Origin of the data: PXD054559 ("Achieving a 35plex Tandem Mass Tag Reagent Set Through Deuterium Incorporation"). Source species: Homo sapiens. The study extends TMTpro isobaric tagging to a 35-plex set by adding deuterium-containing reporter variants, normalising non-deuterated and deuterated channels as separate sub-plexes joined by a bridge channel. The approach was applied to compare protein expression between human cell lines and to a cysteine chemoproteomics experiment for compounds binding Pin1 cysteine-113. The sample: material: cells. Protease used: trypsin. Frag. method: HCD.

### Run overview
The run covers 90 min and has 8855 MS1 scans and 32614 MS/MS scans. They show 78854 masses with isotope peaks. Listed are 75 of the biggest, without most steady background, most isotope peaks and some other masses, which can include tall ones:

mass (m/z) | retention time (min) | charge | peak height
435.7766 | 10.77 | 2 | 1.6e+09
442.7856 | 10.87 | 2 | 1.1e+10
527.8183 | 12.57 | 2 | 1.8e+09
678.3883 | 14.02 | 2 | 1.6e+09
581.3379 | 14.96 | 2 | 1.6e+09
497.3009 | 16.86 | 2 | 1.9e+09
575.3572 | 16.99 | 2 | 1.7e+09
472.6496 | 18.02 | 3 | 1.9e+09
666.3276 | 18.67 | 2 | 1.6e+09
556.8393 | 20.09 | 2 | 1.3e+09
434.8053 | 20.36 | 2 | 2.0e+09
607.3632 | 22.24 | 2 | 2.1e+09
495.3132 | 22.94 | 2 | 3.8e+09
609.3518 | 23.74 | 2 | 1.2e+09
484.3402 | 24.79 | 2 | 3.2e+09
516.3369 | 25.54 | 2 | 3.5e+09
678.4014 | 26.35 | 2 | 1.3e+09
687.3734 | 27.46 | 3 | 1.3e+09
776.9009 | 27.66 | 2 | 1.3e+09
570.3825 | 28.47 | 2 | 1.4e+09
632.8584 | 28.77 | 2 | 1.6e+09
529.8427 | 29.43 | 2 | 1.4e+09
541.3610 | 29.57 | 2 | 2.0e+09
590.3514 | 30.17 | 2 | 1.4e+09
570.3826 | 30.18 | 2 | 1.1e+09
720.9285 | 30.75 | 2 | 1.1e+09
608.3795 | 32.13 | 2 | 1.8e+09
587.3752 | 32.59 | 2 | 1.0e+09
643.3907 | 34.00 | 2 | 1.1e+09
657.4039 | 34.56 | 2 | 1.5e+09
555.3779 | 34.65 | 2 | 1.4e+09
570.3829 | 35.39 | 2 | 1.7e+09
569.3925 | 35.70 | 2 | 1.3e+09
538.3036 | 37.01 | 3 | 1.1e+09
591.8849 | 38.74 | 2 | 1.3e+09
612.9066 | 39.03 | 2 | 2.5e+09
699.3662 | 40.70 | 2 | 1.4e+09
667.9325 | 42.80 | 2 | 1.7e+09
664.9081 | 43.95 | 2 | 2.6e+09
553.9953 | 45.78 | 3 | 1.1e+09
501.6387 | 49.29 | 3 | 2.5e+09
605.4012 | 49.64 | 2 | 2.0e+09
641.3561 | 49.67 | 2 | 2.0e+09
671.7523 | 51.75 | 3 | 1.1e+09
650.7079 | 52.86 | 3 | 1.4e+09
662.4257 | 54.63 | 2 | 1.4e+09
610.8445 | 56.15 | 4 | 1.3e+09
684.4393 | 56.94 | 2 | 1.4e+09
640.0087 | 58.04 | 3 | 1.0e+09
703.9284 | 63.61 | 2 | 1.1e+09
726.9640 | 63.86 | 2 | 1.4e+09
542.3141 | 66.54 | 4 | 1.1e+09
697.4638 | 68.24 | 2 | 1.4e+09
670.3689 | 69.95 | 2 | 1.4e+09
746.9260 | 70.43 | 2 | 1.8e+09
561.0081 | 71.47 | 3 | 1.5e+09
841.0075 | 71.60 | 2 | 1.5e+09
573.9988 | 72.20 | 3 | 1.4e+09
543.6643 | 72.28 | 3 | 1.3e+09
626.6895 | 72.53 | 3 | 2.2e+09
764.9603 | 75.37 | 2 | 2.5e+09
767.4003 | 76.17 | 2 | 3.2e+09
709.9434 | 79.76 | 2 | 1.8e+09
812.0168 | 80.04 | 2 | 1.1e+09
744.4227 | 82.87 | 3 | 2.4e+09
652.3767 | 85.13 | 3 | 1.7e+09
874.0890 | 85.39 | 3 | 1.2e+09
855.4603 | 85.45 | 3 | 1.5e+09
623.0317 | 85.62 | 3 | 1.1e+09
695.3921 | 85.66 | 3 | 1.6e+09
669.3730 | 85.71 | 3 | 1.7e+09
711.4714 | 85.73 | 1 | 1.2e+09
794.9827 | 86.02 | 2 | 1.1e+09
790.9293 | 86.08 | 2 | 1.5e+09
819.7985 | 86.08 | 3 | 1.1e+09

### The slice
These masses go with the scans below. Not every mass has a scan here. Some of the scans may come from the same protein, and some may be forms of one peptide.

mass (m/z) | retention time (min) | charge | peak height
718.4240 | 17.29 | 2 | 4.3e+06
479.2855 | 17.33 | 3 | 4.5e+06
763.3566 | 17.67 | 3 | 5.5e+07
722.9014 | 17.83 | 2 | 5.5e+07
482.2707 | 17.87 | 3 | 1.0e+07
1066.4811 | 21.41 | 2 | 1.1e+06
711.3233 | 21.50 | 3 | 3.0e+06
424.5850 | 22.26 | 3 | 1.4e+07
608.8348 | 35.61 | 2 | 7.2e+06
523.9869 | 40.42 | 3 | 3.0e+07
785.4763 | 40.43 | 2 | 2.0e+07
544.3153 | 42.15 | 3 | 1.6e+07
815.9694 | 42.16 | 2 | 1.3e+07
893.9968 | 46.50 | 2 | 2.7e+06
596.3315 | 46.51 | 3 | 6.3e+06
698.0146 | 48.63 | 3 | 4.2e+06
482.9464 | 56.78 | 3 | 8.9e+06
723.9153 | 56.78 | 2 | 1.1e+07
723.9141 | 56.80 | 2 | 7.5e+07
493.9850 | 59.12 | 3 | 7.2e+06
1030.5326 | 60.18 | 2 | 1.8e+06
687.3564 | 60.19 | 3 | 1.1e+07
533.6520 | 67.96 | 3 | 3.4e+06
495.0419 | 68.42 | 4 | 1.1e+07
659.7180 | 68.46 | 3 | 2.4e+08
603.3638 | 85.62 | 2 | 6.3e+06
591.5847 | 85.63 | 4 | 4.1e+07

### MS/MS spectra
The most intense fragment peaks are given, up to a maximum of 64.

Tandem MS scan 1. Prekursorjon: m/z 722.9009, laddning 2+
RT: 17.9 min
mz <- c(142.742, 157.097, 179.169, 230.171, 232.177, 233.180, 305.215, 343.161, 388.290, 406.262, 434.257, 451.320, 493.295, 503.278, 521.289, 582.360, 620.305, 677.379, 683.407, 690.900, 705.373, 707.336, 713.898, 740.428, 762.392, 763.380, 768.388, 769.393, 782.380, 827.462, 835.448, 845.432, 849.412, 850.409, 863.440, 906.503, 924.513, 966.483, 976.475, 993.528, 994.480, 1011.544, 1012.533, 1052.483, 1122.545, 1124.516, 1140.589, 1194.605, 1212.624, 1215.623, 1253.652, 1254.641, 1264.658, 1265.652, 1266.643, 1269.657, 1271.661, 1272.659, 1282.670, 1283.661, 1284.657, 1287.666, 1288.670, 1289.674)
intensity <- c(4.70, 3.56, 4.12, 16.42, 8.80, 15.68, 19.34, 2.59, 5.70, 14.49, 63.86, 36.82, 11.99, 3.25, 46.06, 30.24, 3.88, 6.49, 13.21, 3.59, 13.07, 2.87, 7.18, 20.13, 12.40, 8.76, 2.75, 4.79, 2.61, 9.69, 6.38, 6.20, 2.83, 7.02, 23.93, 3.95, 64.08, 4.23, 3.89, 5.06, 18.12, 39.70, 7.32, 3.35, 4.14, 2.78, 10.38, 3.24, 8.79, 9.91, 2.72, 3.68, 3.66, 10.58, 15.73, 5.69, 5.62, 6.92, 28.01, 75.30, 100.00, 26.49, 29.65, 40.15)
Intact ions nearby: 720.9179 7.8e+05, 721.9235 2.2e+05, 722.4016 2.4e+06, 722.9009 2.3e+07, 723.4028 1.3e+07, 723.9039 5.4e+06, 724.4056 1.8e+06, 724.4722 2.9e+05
Peptide call: (+304.21)-ESPSGTMK(+304.21) 0.99
Identified fragments: 305.215 is tag ion; 343.161 is internal PSGT; 406.262 is a1+; 434.257 is b1+; 451.320 is y1+; 493.295 is a2+; 503.278 is b2-H2O+; 521.289 is b2+; 582.360 is y2+; 677.379 is a4+; 683.407 is y3+; 705.373 is b4+; 713.898 is parent-H2O++; 740.428 is y4+; 762.392 is b5+; 827.462 is y5+; 835.448 is a6+; 845.432 is b6-H2O+; 863.440 is b6+; 906.503 is y6-H2O+; 924.513 is y6+; 966.483 is a7+; 976.475 is b7-H2O+; 993.528 is y7-H2O+; 994.480 is b7+; 1011.544 is y7+

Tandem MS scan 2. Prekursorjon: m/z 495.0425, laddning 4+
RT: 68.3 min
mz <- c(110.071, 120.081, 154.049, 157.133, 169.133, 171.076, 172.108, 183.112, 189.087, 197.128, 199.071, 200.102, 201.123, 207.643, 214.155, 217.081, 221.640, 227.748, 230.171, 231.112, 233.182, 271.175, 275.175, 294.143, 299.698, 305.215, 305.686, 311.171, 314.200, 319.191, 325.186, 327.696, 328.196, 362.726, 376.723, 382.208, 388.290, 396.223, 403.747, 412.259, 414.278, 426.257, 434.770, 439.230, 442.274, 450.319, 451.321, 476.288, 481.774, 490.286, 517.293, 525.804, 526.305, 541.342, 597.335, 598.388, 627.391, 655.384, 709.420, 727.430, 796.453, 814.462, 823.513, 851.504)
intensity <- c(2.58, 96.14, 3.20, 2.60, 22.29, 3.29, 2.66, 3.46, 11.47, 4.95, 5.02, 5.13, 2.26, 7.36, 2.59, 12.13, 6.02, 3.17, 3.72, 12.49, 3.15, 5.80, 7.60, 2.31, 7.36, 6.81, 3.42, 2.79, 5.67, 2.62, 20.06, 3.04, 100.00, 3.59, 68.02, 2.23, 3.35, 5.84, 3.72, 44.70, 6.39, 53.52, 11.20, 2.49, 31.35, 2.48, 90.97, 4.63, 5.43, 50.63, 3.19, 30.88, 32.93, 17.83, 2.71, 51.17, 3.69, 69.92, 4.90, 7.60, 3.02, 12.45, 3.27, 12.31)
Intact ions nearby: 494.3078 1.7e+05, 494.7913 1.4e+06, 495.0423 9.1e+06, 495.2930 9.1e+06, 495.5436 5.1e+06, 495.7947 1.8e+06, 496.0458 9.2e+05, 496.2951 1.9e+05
Peptide call: (+304.21)-HVNPVQALSEFK(+304.21) 0.99
Identified fragments: 110.071 is imm(H); 120.081 is imm(F); 169.133 is internal PV-CO; 172.108 is internal QA-CO; 183.112 is internal LS-H2O; 189.087 is internal SE-CO; 197.128 is internal PV; 199.071 is internal SE-H2O; 200.102 is internal QA; 201.123 is internal LS; 217.081 is internal SE; 221.640 is b1++; 271.175 is b2++; 299.698 is y2++; 305.215 is tag ion; 311.171 is internal VNP; 319.191 is b3-H2O++; 325.186 is internal PVQ; 328.196 is b3++; 376.723 is b4++; 396.223 is internal PVQA; 414.278 is a1+; 426.257 is b5++; 439.230 is internal NPVQ; 442.274 is b1+; 451.321 is y1+; 481.774 is b6-NH3++; 490.286 is b6++; 517.293 is b7-NH3++; 525.804 is b7++; 526.305 is b7++ isotope; 541.342 is b2+; 598.388 is y2+; 627.391 is a3+; 655.384 is b3+; 709.420 is y3-H2O+; 727.430 is y3+; 796.453 is y4-H2O+; 814.462 is y4+; 823.513 is a5+; 851.504 is b5+

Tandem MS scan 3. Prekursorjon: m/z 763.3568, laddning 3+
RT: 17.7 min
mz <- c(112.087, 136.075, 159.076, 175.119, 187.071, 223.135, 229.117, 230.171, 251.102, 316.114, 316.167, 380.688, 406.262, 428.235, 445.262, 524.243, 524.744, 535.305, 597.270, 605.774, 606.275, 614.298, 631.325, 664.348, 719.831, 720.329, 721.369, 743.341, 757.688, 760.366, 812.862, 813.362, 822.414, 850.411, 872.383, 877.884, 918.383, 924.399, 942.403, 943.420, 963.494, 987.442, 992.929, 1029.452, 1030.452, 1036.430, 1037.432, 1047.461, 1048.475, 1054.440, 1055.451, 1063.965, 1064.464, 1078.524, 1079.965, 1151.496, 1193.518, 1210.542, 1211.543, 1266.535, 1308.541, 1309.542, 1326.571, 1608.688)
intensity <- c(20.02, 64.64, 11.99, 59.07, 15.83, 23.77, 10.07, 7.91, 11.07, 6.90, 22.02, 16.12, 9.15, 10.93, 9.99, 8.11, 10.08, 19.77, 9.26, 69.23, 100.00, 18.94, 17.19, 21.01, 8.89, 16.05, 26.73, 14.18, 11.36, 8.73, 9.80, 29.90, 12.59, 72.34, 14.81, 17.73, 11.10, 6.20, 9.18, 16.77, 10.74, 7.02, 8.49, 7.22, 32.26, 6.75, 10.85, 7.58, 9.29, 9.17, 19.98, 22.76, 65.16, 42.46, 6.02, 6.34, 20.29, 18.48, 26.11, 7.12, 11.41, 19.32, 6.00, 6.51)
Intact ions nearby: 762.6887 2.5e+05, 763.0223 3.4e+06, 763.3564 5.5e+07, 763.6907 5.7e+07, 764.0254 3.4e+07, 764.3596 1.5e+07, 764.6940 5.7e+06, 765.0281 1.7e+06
Peptide call: (+304.21)-TEEGEIDYSAEEGENRR 0.99
Identified fragments: 112.087 is imm(R-NH3); 136.075 is imm(Y); 159.076 is internal SA; 175.119 is y1+; 187.071 is internal EG; 223.135 is y3++; 229.117 is internal ID; 251.102 is internal YS; 316.114 is internal EEG; 316.167 is y5++; 380.688 is y6++; 406.262 is b1+; 428.235 is y3-NH3+; 445.262 is y3+; 524.243 is y9++; 524.744 is y9++ isotope; 535.305 is b2+; 605.774 is y10++; 606.275 is y10++ isotope; 614.298 is y5-NH3+; 631.325 is y5+; 664.348 is b3+; 719.831 is y12++; 721.369 is b4+; 743.341 is y6-NH3+; 757.688 is parent-NH3+++; 760.366 is y6+; 812.862 is y14++; 822.414 is a5+; 850.411 is b5+; 872.383 is y7-NH3+; 943.420 is y8-NH3+; 963.494 is b6+; 1030.452 is y9-NH3+; 1048.475 is b16-H2O++; 1078.524 is b7+; 1193.518 is y10-NH3+; 1210.542 is y10+; 1211.543 is y10+ isotope; 1308.541 is y11-NH3+

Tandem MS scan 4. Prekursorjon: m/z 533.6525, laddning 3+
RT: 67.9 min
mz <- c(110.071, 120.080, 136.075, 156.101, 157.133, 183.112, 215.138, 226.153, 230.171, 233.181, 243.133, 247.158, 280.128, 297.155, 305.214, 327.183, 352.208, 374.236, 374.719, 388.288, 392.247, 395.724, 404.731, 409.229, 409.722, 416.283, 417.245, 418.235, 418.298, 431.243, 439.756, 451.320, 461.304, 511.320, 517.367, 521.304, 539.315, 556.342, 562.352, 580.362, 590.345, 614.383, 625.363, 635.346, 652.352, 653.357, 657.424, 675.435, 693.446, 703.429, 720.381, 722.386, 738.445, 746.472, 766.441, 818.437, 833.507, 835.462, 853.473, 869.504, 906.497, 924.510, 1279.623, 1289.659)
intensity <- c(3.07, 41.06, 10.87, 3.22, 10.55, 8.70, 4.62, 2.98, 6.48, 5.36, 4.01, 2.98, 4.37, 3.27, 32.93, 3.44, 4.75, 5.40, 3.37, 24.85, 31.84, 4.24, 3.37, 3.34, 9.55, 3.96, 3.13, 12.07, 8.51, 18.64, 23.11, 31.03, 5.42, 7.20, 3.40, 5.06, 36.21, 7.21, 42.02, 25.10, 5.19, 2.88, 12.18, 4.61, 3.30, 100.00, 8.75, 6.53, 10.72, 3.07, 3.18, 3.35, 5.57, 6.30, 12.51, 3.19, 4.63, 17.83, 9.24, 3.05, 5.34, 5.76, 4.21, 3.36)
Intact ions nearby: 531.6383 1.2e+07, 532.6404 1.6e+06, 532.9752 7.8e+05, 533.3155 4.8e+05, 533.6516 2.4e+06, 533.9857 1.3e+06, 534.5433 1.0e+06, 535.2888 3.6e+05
Peptide call: (+304.21)-SFNLSALE(-18.01)K(+304.21) 0.75 or (+304.21)-SFNLS(-18.01)ALEK(+304.21) 0.05
Identified fragments under the best match: 120.080 is imm(F); 305.214 is tag ion; 392.247 is b1+; 451.320 is y1+; 511.320 is a2+; 521.304 is b2-H2O+; 539.315 is b2+; 562.352 is y2+; 625.363 is a3+; 635.346 is b3-H2O+; 653.357 is b3+; 657.424 is y3-H2O+; 675.435 is y3+; 738.445 is a4+; 746.472 is y4+; 766.441 is b4+; 833.507 is y5+; 835.462 is b5-H2O+; 853.473 is b5+; 906.497 is b6-H2O+; 924.510 is b6+

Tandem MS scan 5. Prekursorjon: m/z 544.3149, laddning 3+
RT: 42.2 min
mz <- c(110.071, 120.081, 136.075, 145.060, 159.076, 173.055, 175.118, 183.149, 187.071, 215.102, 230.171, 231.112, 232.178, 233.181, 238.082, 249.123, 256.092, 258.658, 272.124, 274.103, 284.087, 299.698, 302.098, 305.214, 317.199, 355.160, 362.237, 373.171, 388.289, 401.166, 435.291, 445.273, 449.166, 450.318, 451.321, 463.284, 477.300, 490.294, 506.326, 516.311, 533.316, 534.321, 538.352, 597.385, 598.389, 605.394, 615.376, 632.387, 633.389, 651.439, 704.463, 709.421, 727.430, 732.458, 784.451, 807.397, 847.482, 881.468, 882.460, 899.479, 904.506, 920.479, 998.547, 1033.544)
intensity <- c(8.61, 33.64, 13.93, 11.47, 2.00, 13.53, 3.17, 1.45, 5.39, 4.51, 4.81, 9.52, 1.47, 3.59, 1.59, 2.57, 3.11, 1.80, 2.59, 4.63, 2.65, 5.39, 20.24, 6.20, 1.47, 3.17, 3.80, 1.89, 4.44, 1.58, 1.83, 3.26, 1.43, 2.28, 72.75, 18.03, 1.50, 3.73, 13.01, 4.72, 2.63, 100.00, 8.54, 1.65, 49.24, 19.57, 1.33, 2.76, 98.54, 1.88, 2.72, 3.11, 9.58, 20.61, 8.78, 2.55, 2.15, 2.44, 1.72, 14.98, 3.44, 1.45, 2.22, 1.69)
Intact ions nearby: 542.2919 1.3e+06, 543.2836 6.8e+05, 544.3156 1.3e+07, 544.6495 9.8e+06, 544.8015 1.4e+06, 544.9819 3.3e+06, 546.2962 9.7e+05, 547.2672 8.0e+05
Peptide call: (+304.21)-GTAVVN(+0.98)GEFK(+304.21) 0.99
Identified fragments: 120.081 is imm(F); 145.060 is internal N(+0.98)G-CO; 159.076 is internal GE-CO; 173.055 is internal N(+0.98)G; 187.071 is internal GE; 215.102 is internal VN(+0.98); 272.124 is internal VN(+0.98)G; 284.087 is internal N(+0.98)GE-H2O; 299.698 is y2++; 302.098 is internal N(+0.98)GE; 305.214 is tag ion; 362.237 is b1+; 401.166 is internal VN(+0.98)GE; 435.291 is a2+; 445.273 is b2-H2O+; 449.166 is internal N(+0.98)GEF; 451.321 is y1+; 463.284 is b2+; 506.326 is a3+; 516.311 is b3-H2O+; 534.321 is b3+; 598.389 is y2+; 605.394 is a4+; 615.376 is b4-H2O+; 633.389 is b4+; 704.463 is a5+; 709.421 is y3-H2O+; 727.430 is y3+; 732.458 is b5+; 784.451 is y4+; 847.482 is b6+; 881.468 is y5-H2O+; 882.460 is y5-NH3+; 899.479 is y5+; 904.506 is b7+; 998.547 is y6+; 1033.544 is b8+

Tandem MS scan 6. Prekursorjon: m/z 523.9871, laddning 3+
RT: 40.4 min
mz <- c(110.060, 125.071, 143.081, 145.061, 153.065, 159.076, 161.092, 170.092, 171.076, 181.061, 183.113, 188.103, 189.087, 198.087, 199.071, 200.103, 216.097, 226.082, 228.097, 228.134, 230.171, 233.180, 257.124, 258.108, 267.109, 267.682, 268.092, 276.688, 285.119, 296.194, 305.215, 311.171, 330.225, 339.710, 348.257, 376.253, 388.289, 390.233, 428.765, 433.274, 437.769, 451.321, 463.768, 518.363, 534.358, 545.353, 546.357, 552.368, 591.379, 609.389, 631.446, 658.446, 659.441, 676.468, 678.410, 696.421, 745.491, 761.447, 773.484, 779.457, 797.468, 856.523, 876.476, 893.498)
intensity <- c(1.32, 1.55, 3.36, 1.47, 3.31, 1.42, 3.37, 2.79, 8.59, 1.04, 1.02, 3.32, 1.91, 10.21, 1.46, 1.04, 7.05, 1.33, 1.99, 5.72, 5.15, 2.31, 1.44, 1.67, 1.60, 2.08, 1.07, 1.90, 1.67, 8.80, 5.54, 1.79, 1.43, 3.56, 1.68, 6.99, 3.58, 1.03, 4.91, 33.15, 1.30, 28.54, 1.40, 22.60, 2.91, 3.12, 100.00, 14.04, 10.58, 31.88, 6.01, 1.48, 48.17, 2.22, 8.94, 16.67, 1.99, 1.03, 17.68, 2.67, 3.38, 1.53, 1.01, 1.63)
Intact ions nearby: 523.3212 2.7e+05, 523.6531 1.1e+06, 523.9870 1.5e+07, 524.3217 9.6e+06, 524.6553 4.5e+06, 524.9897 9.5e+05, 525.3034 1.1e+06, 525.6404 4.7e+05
Peptide call: (+304.21)-AGLLNTSGTK(+304.21) 0.99
Identified fragments: 145.061 is internal SG; 159.076 is internal GT; 161.092 is internal TS-CO; 171.076 is internal TS-H2O; 188.103 is internal NT-CO; 189.087 is internal TS; 198.087 is internal NT-H2O; 216.097 is internal NT; 228.134 is internal LN; 267.682 is y2-H2O++; 276.688 is y2++; 296.194 is y3-H2O++; 305.215 is tag ion; 339.710 is y4-H2O++; 348.257 is a1+; 376.253 is b1+; 390.233 is y5-H2O++; 433.274 is b2+; 451.321 is y1+; 518.363 is a3+; 534.358 is y2-H2O+; 546.357 is b3+; 552.368 is y2+; 591.379 is y3-H2O+; 609.389 is y3+; 631.446 is a4+; 659.441 is b4+; 678.410 is y4-H2O+; 696.421 is y4+; 745.491 is a5+; 773.484 is b5+; 779.457 is y5-H2O+; 797.468 is y5+; 856.523 is b6-H2O+; 893.498 is y6-H2O+

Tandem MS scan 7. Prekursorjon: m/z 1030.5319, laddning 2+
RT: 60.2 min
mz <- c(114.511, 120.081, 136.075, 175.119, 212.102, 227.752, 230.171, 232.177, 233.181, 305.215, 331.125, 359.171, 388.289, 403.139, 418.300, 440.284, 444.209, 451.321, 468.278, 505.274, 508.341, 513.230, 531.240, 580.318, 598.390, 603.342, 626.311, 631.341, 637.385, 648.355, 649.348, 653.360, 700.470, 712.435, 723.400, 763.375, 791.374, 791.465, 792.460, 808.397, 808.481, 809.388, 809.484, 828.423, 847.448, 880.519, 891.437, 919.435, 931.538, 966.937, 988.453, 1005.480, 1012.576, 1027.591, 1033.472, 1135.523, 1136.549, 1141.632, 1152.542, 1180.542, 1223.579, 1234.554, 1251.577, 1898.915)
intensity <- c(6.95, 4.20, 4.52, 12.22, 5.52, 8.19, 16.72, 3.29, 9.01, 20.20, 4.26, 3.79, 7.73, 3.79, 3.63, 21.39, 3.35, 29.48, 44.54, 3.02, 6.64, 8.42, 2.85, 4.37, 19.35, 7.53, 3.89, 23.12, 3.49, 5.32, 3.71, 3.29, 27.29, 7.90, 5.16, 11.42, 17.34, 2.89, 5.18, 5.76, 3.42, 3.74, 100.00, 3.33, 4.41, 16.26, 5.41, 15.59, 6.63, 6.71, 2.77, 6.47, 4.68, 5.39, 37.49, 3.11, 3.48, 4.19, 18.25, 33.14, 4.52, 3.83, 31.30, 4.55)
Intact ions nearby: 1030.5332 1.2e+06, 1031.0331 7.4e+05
Peptide call: (+304.21)-YYC(+57.02)QNFAPNFK(+304.21) 0.99
Identified fragments: 120.081 is imm(F); 136.075 is imm(Y); 212.102 is internal PN; 305.215 is tag ion; 359.171 is internal PNF; 403.139 is internal C(+57.02)QN; 440.284 is a1+; 451.321 is y1+; 468.278 is b1+; 598.390 is y2+; 603.342 is a2+; 631.341 is b2+; 712.435 is y3+; 763.375 is a3+; 791.374 is b3+; 792.460 is y4-NH3+; 809.484 is y4+; 880.519 is y5+; 891.437 is a4+; 919.435 is b4+; 1005.480 is a5+; 1027.591 is y6+; 1033.472 is b5+; 1141.632 is y7+; 1152.542 is a6+; 1180.542 is b6+; 1223.579 is a7+; 1234.554 is b7-NH3+; 1251.577 is b7+

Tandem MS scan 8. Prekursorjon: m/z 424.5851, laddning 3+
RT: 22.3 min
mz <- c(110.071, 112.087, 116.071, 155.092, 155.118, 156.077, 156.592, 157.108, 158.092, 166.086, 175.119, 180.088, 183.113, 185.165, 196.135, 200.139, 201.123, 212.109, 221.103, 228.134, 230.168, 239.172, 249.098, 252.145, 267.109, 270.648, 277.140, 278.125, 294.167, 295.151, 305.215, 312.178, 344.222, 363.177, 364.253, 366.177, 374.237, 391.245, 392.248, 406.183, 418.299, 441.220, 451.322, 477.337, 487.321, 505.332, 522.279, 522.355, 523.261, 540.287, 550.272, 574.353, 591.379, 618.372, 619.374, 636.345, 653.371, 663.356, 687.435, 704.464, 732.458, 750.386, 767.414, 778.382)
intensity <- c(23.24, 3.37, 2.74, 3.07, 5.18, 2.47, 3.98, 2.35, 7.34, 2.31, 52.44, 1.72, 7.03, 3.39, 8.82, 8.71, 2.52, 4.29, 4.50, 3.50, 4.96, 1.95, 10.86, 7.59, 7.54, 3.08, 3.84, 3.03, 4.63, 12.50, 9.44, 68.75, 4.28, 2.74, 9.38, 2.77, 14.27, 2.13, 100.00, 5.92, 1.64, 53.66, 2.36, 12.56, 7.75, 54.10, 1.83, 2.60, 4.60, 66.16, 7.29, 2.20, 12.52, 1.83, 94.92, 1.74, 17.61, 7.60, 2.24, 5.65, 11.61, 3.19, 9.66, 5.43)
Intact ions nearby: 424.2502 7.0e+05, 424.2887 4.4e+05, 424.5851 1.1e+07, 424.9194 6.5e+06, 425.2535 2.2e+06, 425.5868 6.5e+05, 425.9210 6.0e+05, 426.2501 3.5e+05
Peptide call: (+304.21)-SINIVEHR 0.99
Identified fragments: 110.071 is imm(H); 112.087 is imm(R-NH3); 156.592 is y2++; 157.108 is y1-H2O+; 158.092 is y1-NH3+; 175.119 is y1+; 200.139 is internal IN-CO; 212.109 is y3-H2O++; 228.134 is internal IN; 249.098 is internal EH-H2O; 267.109 is internal EH; 270.648 is y4++; 294.167 is y2-H2O+; 295.151 is y2-NH3+; 305.215 is tag ion; 312.178 is y2+; 364.253 is a1+; 366.177 is internal VEH; 392.248 is b1+; 441.220 is y3+; 477.337 is a2+; 487.321 is b2-H2O+; 505.332 is b2+; 522.279 is y4-H2O+; 523.261 is y4-NH3+; 540.287 is y4+; 591.379 is a3+; 619.374 is b3+; 636.345 is y5-NH3+; 653.371 is y5+; 704.464 is a4+; 732.458 is b4+; 750.386 is y6-NH3+; 767.414 is y6+

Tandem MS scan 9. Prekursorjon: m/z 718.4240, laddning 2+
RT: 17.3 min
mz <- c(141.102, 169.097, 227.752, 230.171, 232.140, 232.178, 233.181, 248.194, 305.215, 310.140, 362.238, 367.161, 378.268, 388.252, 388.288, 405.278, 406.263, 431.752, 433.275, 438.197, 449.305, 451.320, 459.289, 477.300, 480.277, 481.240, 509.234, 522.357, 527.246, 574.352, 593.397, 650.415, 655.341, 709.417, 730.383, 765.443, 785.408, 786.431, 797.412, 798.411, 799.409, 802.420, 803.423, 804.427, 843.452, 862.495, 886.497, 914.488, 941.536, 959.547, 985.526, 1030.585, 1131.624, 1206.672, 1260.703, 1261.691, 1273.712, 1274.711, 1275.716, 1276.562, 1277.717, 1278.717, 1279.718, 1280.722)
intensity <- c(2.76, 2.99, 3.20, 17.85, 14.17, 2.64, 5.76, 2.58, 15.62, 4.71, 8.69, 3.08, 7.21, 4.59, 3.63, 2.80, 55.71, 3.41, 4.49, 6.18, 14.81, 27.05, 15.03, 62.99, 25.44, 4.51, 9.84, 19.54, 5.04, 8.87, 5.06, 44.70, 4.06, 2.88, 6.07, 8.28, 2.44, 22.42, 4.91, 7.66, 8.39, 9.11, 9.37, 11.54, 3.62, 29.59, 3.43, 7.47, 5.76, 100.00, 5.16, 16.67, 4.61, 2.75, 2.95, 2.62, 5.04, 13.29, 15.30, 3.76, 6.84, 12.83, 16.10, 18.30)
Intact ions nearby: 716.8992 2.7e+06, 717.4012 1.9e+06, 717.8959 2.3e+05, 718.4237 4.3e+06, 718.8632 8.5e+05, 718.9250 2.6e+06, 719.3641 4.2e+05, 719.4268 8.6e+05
Peptide call: (+304.21)-TAPPDGAAK(+304.21) 0.99
Identified fragments: 141.102 is internal AP-CO; 169.097 is internal AP; 305.215 is tag ion; 310.140 is internal PPD; 367.161 is internal PPDG; 378.268 is a1+; 406.263 is b1+; 431.752 is y6++; 438.197 is internal PPDGA; 449.305 is a2+; 451.320 is y1+; 459.289 is b2-H2O+; 477.300 is b2+; 480.277 is y7++; 509.234 is internal PPDGAA; 522.357 is y2+; 574.352 is b3+; 593.397 is y3+; 650.415 is y4+; 709.417 is parent-H2O++; 765.443 is y5+; 786.431 is b5+; 843.452 is b6+; 862.495 is y6+; 886.497 is a7+; 914.488 is b7+; 941.536 is y7-H2O+; 959.547 is y7+; 985.526 is b8+; 1030.585 is y8+

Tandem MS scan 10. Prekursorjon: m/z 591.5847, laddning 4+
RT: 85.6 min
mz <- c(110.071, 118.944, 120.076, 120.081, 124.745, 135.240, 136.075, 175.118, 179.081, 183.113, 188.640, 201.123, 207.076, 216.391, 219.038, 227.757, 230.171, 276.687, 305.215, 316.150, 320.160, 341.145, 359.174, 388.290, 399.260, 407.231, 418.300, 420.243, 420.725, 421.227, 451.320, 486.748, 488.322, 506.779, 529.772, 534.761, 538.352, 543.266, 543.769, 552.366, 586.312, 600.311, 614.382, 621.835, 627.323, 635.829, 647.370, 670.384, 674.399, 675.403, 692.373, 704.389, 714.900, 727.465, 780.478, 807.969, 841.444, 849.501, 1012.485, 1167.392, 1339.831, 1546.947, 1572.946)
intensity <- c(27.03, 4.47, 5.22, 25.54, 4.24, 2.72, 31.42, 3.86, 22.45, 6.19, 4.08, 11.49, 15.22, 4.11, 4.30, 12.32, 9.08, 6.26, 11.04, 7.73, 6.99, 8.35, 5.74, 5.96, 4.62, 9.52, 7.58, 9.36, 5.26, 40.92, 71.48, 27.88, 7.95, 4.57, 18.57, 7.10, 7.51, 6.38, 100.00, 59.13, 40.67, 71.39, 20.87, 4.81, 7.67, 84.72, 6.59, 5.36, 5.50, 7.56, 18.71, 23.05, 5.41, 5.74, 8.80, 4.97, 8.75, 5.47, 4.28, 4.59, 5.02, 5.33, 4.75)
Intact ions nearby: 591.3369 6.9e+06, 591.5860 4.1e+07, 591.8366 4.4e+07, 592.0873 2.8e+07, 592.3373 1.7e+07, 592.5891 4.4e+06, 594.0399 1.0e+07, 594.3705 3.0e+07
Peptide call: (+304.21)-N(+0.98)GGLGHMNIALLSDLTK(+304.21) 0.99
Identified fragments: 110.071 is imm(H); 183.113 is internal LS-H2O; 201.123 is internal LS; 276.687 is y2++; 305.215 is tag ion; 316.150 is internal LSD; 359.174 is internal MNI; 420.243 is b1+; 421.227 is b6++; 451.320 is y1+; 486.748 is b7++; 534.761 is b8-H2O++; 543.769 is b8++; 552.366 is y2+; 600.311 is b9++; 627.323 is b10-NH3++; 635.829 is b10++; 647.370 is b4+; 692.373 is b11++; 704.389 is b5+; 780.478 is y4+; 841.444 is b6+; 849.501 is y5-H2O+

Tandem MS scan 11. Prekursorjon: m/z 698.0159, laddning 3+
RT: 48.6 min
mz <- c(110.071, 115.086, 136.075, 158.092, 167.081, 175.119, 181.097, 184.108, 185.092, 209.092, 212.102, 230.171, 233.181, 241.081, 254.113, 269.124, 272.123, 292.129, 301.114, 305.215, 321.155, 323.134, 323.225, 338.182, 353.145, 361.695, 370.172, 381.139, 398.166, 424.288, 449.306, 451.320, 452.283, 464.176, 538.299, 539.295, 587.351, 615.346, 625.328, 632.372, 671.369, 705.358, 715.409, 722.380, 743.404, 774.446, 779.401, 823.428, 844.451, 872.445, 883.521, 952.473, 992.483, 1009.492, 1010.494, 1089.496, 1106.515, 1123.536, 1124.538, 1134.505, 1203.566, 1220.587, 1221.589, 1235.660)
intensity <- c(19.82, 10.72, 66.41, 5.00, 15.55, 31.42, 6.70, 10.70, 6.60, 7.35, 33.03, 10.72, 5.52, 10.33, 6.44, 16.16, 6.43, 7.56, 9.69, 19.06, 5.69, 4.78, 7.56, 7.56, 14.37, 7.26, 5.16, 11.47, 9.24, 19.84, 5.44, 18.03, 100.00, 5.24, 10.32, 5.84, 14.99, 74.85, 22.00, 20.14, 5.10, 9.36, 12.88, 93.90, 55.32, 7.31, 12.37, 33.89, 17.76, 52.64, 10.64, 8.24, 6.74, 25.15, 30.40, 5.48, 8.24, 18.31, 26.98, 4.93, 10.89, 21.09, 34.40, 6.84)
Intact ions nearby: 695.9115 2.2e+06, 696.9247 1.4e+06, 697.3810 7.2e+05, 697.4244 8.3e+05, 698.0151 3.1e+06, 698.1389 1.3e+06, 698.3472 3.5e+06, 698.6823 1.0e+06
Peptide call: (+304.21)-FYQEPNGETPSSLYR 0.99
Identified fragments: 136.075 is imm(Y); 158.092 is y1-NH3+; 167.081 is internal PS-H2O; 175.119 is y1+; 184.108 is internal PN-CO; 185.092 is internal PS; 212.102 is internal PN; 254.113 is internal PSS-H2O; 269.124 is internal PNG; 272.123 is internal PSS; 292.129 is internal YQ; 301.114 is internal NGE; 305.215 is tag ion; 321.155 is y2-NH3+; 338.182 is y2+; 361.695 is y6++; 398.166 is internal EPNG; 424.288 is a1+; 452.283 is b1+; 538.299 is y4+; 587.351 is a2+; 615.346 is b2+; 625.328 is y5+; 705.358 is y6-NH3+; 715.409 is a3+; 722.380 is y6+; 743.404 is b3+; 823.428 is y7+; 844.451 is a4+; 872.445 is b4+; 952.473 is y8+; 1009.492 is y9+; 1010.494 is y9+ isotope; 1106.515 is y10-NH3+; 1123.536 is y10+; 1203.566 is y11-NH3+; 1220.587 is y11+

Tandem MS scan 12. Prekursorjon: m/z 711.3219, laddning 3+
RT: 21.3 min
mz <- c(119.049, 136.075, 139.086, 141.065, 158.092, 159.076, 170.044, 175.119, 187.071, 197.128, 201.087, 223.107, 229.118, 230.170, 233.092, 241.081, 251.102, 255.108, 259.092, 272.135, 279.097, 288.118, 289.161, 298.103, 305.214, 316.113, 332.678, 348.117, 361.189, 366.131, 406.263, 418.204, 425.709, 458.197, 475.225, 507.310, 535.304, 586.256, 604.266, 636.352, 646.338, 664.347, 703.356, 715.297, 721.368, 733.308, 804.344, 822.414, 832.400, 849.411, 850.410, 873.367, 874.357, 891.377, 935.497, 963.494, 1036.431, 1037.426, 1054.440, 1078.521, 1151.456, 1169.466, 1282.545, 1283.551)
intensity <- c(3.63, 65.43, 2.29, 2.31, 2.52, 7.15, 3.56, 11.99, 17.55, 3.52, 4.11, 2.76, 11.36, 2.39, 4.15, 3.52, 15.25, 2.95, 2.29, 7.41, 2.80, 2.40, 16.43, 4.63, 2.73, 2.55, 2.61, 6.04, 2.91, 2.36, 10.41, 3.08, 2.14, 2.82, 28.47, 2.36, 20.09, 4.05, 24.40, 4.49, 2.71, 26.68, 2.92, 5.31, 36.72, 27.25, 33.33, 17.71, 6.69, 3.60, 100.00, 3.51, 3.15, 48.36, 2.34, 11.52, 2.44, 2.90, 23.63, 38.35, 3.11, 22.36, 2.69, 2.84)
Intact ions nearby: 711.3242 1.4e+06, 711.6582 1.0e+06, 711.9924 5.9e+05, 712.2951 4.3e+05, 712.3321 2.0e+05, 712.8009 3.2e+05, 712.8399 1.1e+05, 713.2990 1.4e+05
Relative to scan 3, this peptide measures about 156.10 Da lighter. Shared peaks include that scan's b1+, b2+, b3+, b4+, b5+, b6+, b7+ and y1+. Shifted by that mass: scan 3's y3+ to 289.161 (y2+ here), y5+ to 475.225 (y4+ here), y6+ to 604.266 (y5+ here), y10+ to 1054.440 (y9+ here).
Peptide call: (+304.21)-TEEGEIDYSAEEGENR 0.99
Identified fragments: 136.075 is imm(Y); 141.065 is internal SA-H2O; 158.092 is y1-NH3+; 159.076 is internal SA; 175.119 is y1+; 187.071 is internal EG; 201.087 is internal AE; 223.107 is internal YS-CO; 229.118 is internal ID; 233.092 is internal YS-H2O; 241.081 is internal EE-H2O; 251.102 is internal YS; 259.092 is internal EE; 272.135 is y2-NH3+; 279.097 is internal DY; 288.118 is internal SAE; 289.161 is y2+; 298.103 is internal EEG-H2O; 305.214 is tag ion; 316.113 is internal EEG; 348.117 is internal DYS-H2O; 366.131 is internal DYS; 406.263 is b1+; 418.204 is y3+; 458.197 is y4-NH3+; 475.225 is y4+; 507.310 is a2+; 535.304 is b2+; 586.256 is y5-H2O+; 604.266 is y5+; 636.352 is a3+; 646.338 is b3-H2O+; 664.347 is b3+; 703.356 is b4-H2O+; 715.297 is y6-H2O+; 721.368 is b4+; 733.308 is y6+; 804.344 is y7+; 822.414 is a5+; 832.400 is b5-H2O+; 850.410 is b5+; 873.367 is y8-H2O+; 874.357 is y8-NH3+; 891.377 is y8+; 935.497 is a6+; 963.494 is b6+; 1036.431 is y9-H2O+; 1037.426 is y9-H2O+ isotope; 1054.440 is y9+; 1078.521 is b7+; 1151.456 is y10-H2O+; 1169.466 is y10+; 1282.545 is y11+; 1283.551 is y11+ isotope

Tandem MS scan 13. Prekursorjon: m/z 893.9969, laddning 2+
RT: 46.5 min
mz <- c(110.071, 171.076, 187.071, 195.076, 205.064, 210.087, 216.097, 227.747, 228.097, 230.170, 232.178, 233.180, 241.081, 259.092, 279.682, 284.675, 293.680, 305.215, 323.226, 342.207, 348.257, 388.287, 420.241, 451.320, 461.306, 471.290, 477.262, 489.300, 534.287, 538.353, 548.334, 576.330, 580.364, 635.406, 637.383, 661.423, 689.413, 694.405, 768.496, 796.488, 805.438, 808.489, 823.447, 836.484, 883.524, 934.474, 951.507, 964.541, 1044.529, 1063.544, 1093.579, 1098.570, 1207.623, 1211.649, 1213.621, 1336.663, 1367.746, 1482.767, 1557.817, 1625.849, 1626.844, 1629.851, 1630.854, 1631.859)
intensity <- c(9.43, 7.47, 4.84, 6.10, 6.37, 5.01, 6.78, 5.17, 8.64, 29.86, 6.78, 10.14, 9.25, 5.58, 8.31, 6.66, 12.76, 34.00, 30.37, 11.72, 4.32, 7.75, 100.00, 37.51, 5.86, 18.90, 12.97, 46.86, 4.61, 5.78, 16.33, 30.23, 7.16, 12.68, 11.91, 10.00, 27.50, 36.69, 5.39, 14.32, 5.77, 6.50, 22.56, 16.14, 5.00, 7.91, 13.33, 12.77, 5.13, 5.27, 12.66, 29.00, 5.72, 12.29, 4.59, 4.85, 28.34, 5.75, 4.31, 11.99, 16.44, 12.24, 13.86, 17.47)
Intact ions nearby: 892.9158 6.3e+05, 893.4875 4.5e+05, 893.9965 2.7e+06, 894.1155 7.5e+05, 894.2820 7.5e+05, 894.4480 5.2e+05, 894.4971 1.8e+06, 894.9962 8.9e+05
Peptide call: (+304.21)-N(+0.98)GVIFQEGGEK(+304.21) 0.99
Identified fragments: 187.071 is internal EG; 305.215 is tag ion; 420.241 is b1+; 451.320 is y1+; 477.262 is b2+; 548.334 is a3+; 576.330 is b3+; 580.364 is y2+; 637.383 is y3+; 661.423 is a4+; 689.413 is b4+; 694.405 is y4+; 805.438 is y5-H2O+; 808.489 is a5+; 823.447 is y5+; 836.484 is b5+; 934.474 is y6-NH3+; 951.507 is y6+; 964.541 is b6+; 1093.579 is b7+; 1098.570 is y7+; 1207.623 is b9+; 1211.649 is y8+; 1336.663 is b10+; 1367.746 is y10+

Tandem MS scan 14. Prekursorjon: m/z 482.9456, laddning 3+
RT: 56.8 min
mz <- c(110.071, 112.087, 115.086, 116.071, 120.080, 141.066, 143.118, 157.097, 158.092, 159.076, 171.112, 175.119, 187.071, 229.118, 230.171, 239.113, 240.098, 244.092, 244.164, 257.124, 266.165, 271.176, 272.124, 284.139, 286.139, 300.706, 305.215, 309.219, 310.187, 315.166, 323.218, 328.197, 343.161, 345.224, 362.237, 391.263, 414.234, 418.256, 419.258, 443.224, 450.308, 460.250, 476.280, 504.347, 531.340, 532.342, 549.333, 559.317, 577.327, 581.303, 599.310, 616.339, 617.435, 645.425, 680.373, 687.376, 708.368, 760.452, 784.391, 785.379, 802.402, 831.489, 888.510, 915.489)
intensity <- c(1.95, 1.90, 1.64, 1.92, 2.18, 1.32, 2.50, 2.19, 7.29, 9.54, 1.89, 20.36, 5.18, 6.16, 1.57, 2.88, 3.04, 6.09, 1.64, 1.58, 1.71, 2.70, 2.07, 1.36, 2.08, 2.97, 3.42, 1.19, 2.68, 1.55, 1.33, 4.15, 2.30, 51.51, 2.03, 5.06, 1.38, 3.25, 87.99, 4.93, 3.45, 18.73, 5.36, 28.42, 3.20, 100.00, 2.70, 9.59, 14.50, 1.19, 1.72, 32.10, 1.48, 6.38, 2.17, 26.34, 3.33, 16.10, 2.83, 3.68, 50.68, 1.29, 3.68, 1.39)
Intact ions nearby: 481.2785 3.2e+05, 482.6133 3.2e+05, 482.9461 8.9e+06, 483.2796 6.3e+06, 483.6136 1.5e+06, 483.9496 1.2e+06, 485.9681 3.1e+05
Peptide call: (+304.21)-NLIDAGVDGLR 0.99
Identified fragments: 112.087 is imm(R-NH3); 143.118 is internal GL-CO; 157.097 is internal GV; 158.092 is y1-NH3+; 159.076 is internal DA-CO; 171.112 is internal GL; 175.119 is y1+; 187.071 is internal DA; 229.118 is internal ID; 244.092 is internal DAG; 271.176 is y2-NH3+; 272.124 is internal GVD; 286.139 is internal DGL; 305.215 is tag ion; 328.197 is y3-NH3+; 343.161 is internal DAGV; 345.224 is y3+; 391.263 is a1+; 419.258 is b1+; 443.224 is y4-NH3+; 460.250 is y4+; 504.347 is a2+; 532.342 is b2+; 559.317 is y5+; 599.310 is y6-NH3+; 616.339 is y6+; 617.435 is a3+; 645.425 is b3+; 687.376 is y7+; 760.452 is b4+; 784.391 is y8-H2O+; 785.379 is y8-NH3+; 802.402 is y8+; 831.489 is b5+; 888.510 is b6+; 915.489 is y9+

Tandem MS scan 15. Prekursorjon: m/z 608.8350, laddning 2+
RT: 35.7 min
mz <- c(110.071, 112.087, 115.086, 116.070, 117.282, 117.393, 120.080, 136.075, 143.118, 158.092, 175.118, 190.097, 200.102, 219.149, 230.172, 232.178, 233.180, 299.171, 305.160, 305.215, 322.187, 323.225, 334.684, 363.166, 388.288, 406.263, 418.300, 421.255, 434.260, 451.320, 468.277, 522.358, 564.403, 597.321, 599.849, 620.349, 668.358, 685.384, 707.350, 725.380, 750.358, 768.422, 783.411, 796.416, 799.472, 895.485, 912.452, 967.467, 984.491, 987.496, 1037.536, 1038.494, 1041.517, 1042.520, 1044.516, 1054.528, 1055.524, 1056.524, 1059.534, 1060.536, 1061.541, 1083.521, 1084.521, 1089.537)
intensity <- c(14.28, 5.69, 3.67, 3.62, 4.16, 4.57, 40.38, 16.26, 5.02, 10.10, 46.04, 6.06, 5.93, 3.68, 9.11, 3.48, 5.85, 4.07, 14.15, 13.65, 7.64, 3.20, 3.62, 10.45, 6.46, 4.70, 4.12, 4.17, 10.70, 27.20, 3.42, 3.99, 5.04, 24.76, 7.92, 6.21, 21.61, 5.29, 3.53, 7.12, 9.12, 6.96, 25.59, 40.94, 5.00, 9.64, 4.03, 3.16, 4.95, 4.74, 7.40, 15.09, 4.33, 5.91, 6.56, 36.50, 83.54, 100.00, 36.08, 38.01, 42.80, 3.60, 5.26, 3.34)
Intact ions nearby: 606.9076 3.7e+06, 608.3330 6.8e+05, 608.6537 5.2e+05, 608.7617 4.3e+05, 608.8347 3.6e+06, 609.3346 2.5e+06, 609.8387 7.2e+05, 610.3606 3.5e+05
Peptide call: (+304.21)-EYAQVFR 0.99
Identified fragments: 112.087 is imm(R-NH3); 120.080 is imm(F); 136.075 is imm(Y); 158.092 is y1-NH3+; 175.118 is y1+; 299.171 is internal AQV; 305.160 is y2-NH3+; 305.215 is tag ion; 322.187 is y2+; 363.166 is internal YAQ; 406.263 is a1+; 421.255 is y3+; 434.260 is b1+; 597.321 is b2+; 620.349 is y5+; 668.358 is b3+; 768.422 is a4+; 783.411 is y6+; 796.416 is b4+; 895.485 is b5+

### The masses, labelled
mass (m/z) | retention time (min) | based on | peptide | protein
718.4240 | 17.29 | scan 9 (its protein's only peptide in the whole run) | (+304.21)-TAPPDGAAK(+304.21) | GPRIN1 (rests on one peptide)
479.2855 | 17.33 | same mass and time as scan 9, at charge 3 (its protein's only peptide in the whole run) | (+304.21)-TAPPDGAAK(+304.21) | GPRIN1 (rests on one peptide)
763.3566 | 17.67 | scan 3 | (+304.21)-TEEGEIDYSAEEGENRR | HNRNPLL
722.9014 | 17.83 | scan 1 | (+304.21)-ESPSGTMK(+304.21) | APEH
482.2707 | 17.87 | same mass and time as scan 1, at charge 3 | (+304.21)-ESPSGTMK(+304.21) | APEH
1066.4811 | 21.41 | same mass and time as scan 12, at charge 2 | (+304.21)-TEEGEIDYSAEEGENR | HNRNPLL
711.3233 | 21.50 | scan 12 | (+304.21)-TEEGEIDYSAEEGENR | HNRNPLL
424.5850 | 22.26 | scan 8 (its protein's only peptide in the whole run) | (+304.21)-SINIVEHR | TEFM (rests on one peptide)
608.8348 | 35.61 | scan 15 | (+304.21)-EYAQVFR | CTNNA1 (or a close relative)
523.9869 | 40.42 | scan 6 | (+304.21)-AGLLNTSGTK(+304.21) | VAC14
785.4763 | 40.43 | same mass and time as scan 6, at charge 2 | (+304.21)-AGLLNTSGTK(+304.21) | VAC14
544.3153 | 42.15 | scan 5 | (+304.21)-GTAVVN(+0.98)GEFK(+304.21) | PRDX3
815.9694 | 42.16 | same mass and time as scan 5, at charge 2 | (+304.21)-GTAVVN(+0.98)GEFK(+304.21) | PRDX3
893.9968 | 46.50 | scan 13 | (+304.21)-N(+0.98)GVIFQEGGEK(+304.21) | THOC2
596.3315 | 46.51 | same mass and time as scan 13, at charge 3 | (+304.21)-N(+0.98)GVIFQEGGEK(+304.21) | THOC2
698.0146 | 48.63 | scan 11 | (+304.21)-FYQEPNGETPSSLYR | THOC2
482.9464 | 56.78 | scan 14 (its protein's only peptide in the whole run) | (+304.21)-NLIDAGVDGLR | IMPDH1 (rests on one peptide)
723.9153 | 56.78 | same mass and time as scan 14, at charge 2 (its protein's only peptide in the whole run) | (+304.21)-NLIDAGVDGLR | IMPDH1 (rests on one peptide)
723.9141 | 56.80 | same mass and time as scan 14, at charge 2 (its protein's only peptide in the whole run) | (+304.21)-NLIDAGVDGLR | IMPDH1 (rests on one peptide)
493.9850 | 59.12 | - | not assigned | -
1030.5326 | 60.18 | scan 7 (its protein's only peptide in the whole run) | (+304.21)-YYC(+57.02)QNFAPNFK(+304.21) | NACC1 (rests on one peptide)
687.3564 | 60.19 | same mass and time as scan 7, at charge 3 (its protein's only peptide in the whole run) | (+304.21)-YYC(+57.02)QNFAPNFK(+304.21) | NACC1 (rests on one peptide)
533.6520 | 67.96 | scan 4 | (+304.21)-SFNLSALE(-18.01)K(+304.21) (uncertain) | APEH, if the peptide is right
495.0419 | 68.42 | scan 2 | (+304.21)-HVNPVQALSEFK(+304.21) | CTNNA1
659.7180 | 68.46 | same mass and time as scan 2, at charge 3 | (+304.21)-HVNPVQALSEFK(+304.21) | CTNNA1
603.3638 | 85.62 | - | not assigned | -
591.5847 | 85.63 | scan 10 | (+304.21)-N(+0.98)GGLGHMNIALLSDLTK(+304.21) | PRDX3

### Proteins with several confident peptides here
- Scans 2 and 15: 2 peptides of Catenin alpha-1 (CTNNA1, P35221). These scans cover residues 418-424 and 890-901 of its 906 residues. 1 of the peptides could also come from a close relative.
- Scans 3 and 12: 2 peptides of Heterogeneous nuclear ribonucleoprotein L-like (HNRNPLL, Q8WVV9). These scans cover residues 27-43 of its 542 residues.
- Scans 5 and 10: 2 peptides of Thioredoxin-dependent peroxide reductase, mitochondrial (PRDX3, P30048). These scans cover residues 74-83 and 150-166 of its 256 residues.
- Scans 11 and 13: 2 peptides of THO complex subunit 2 (THOC2, Q8NI27). These scans cover residues 254-268 and 751-761 of its 1593 residues.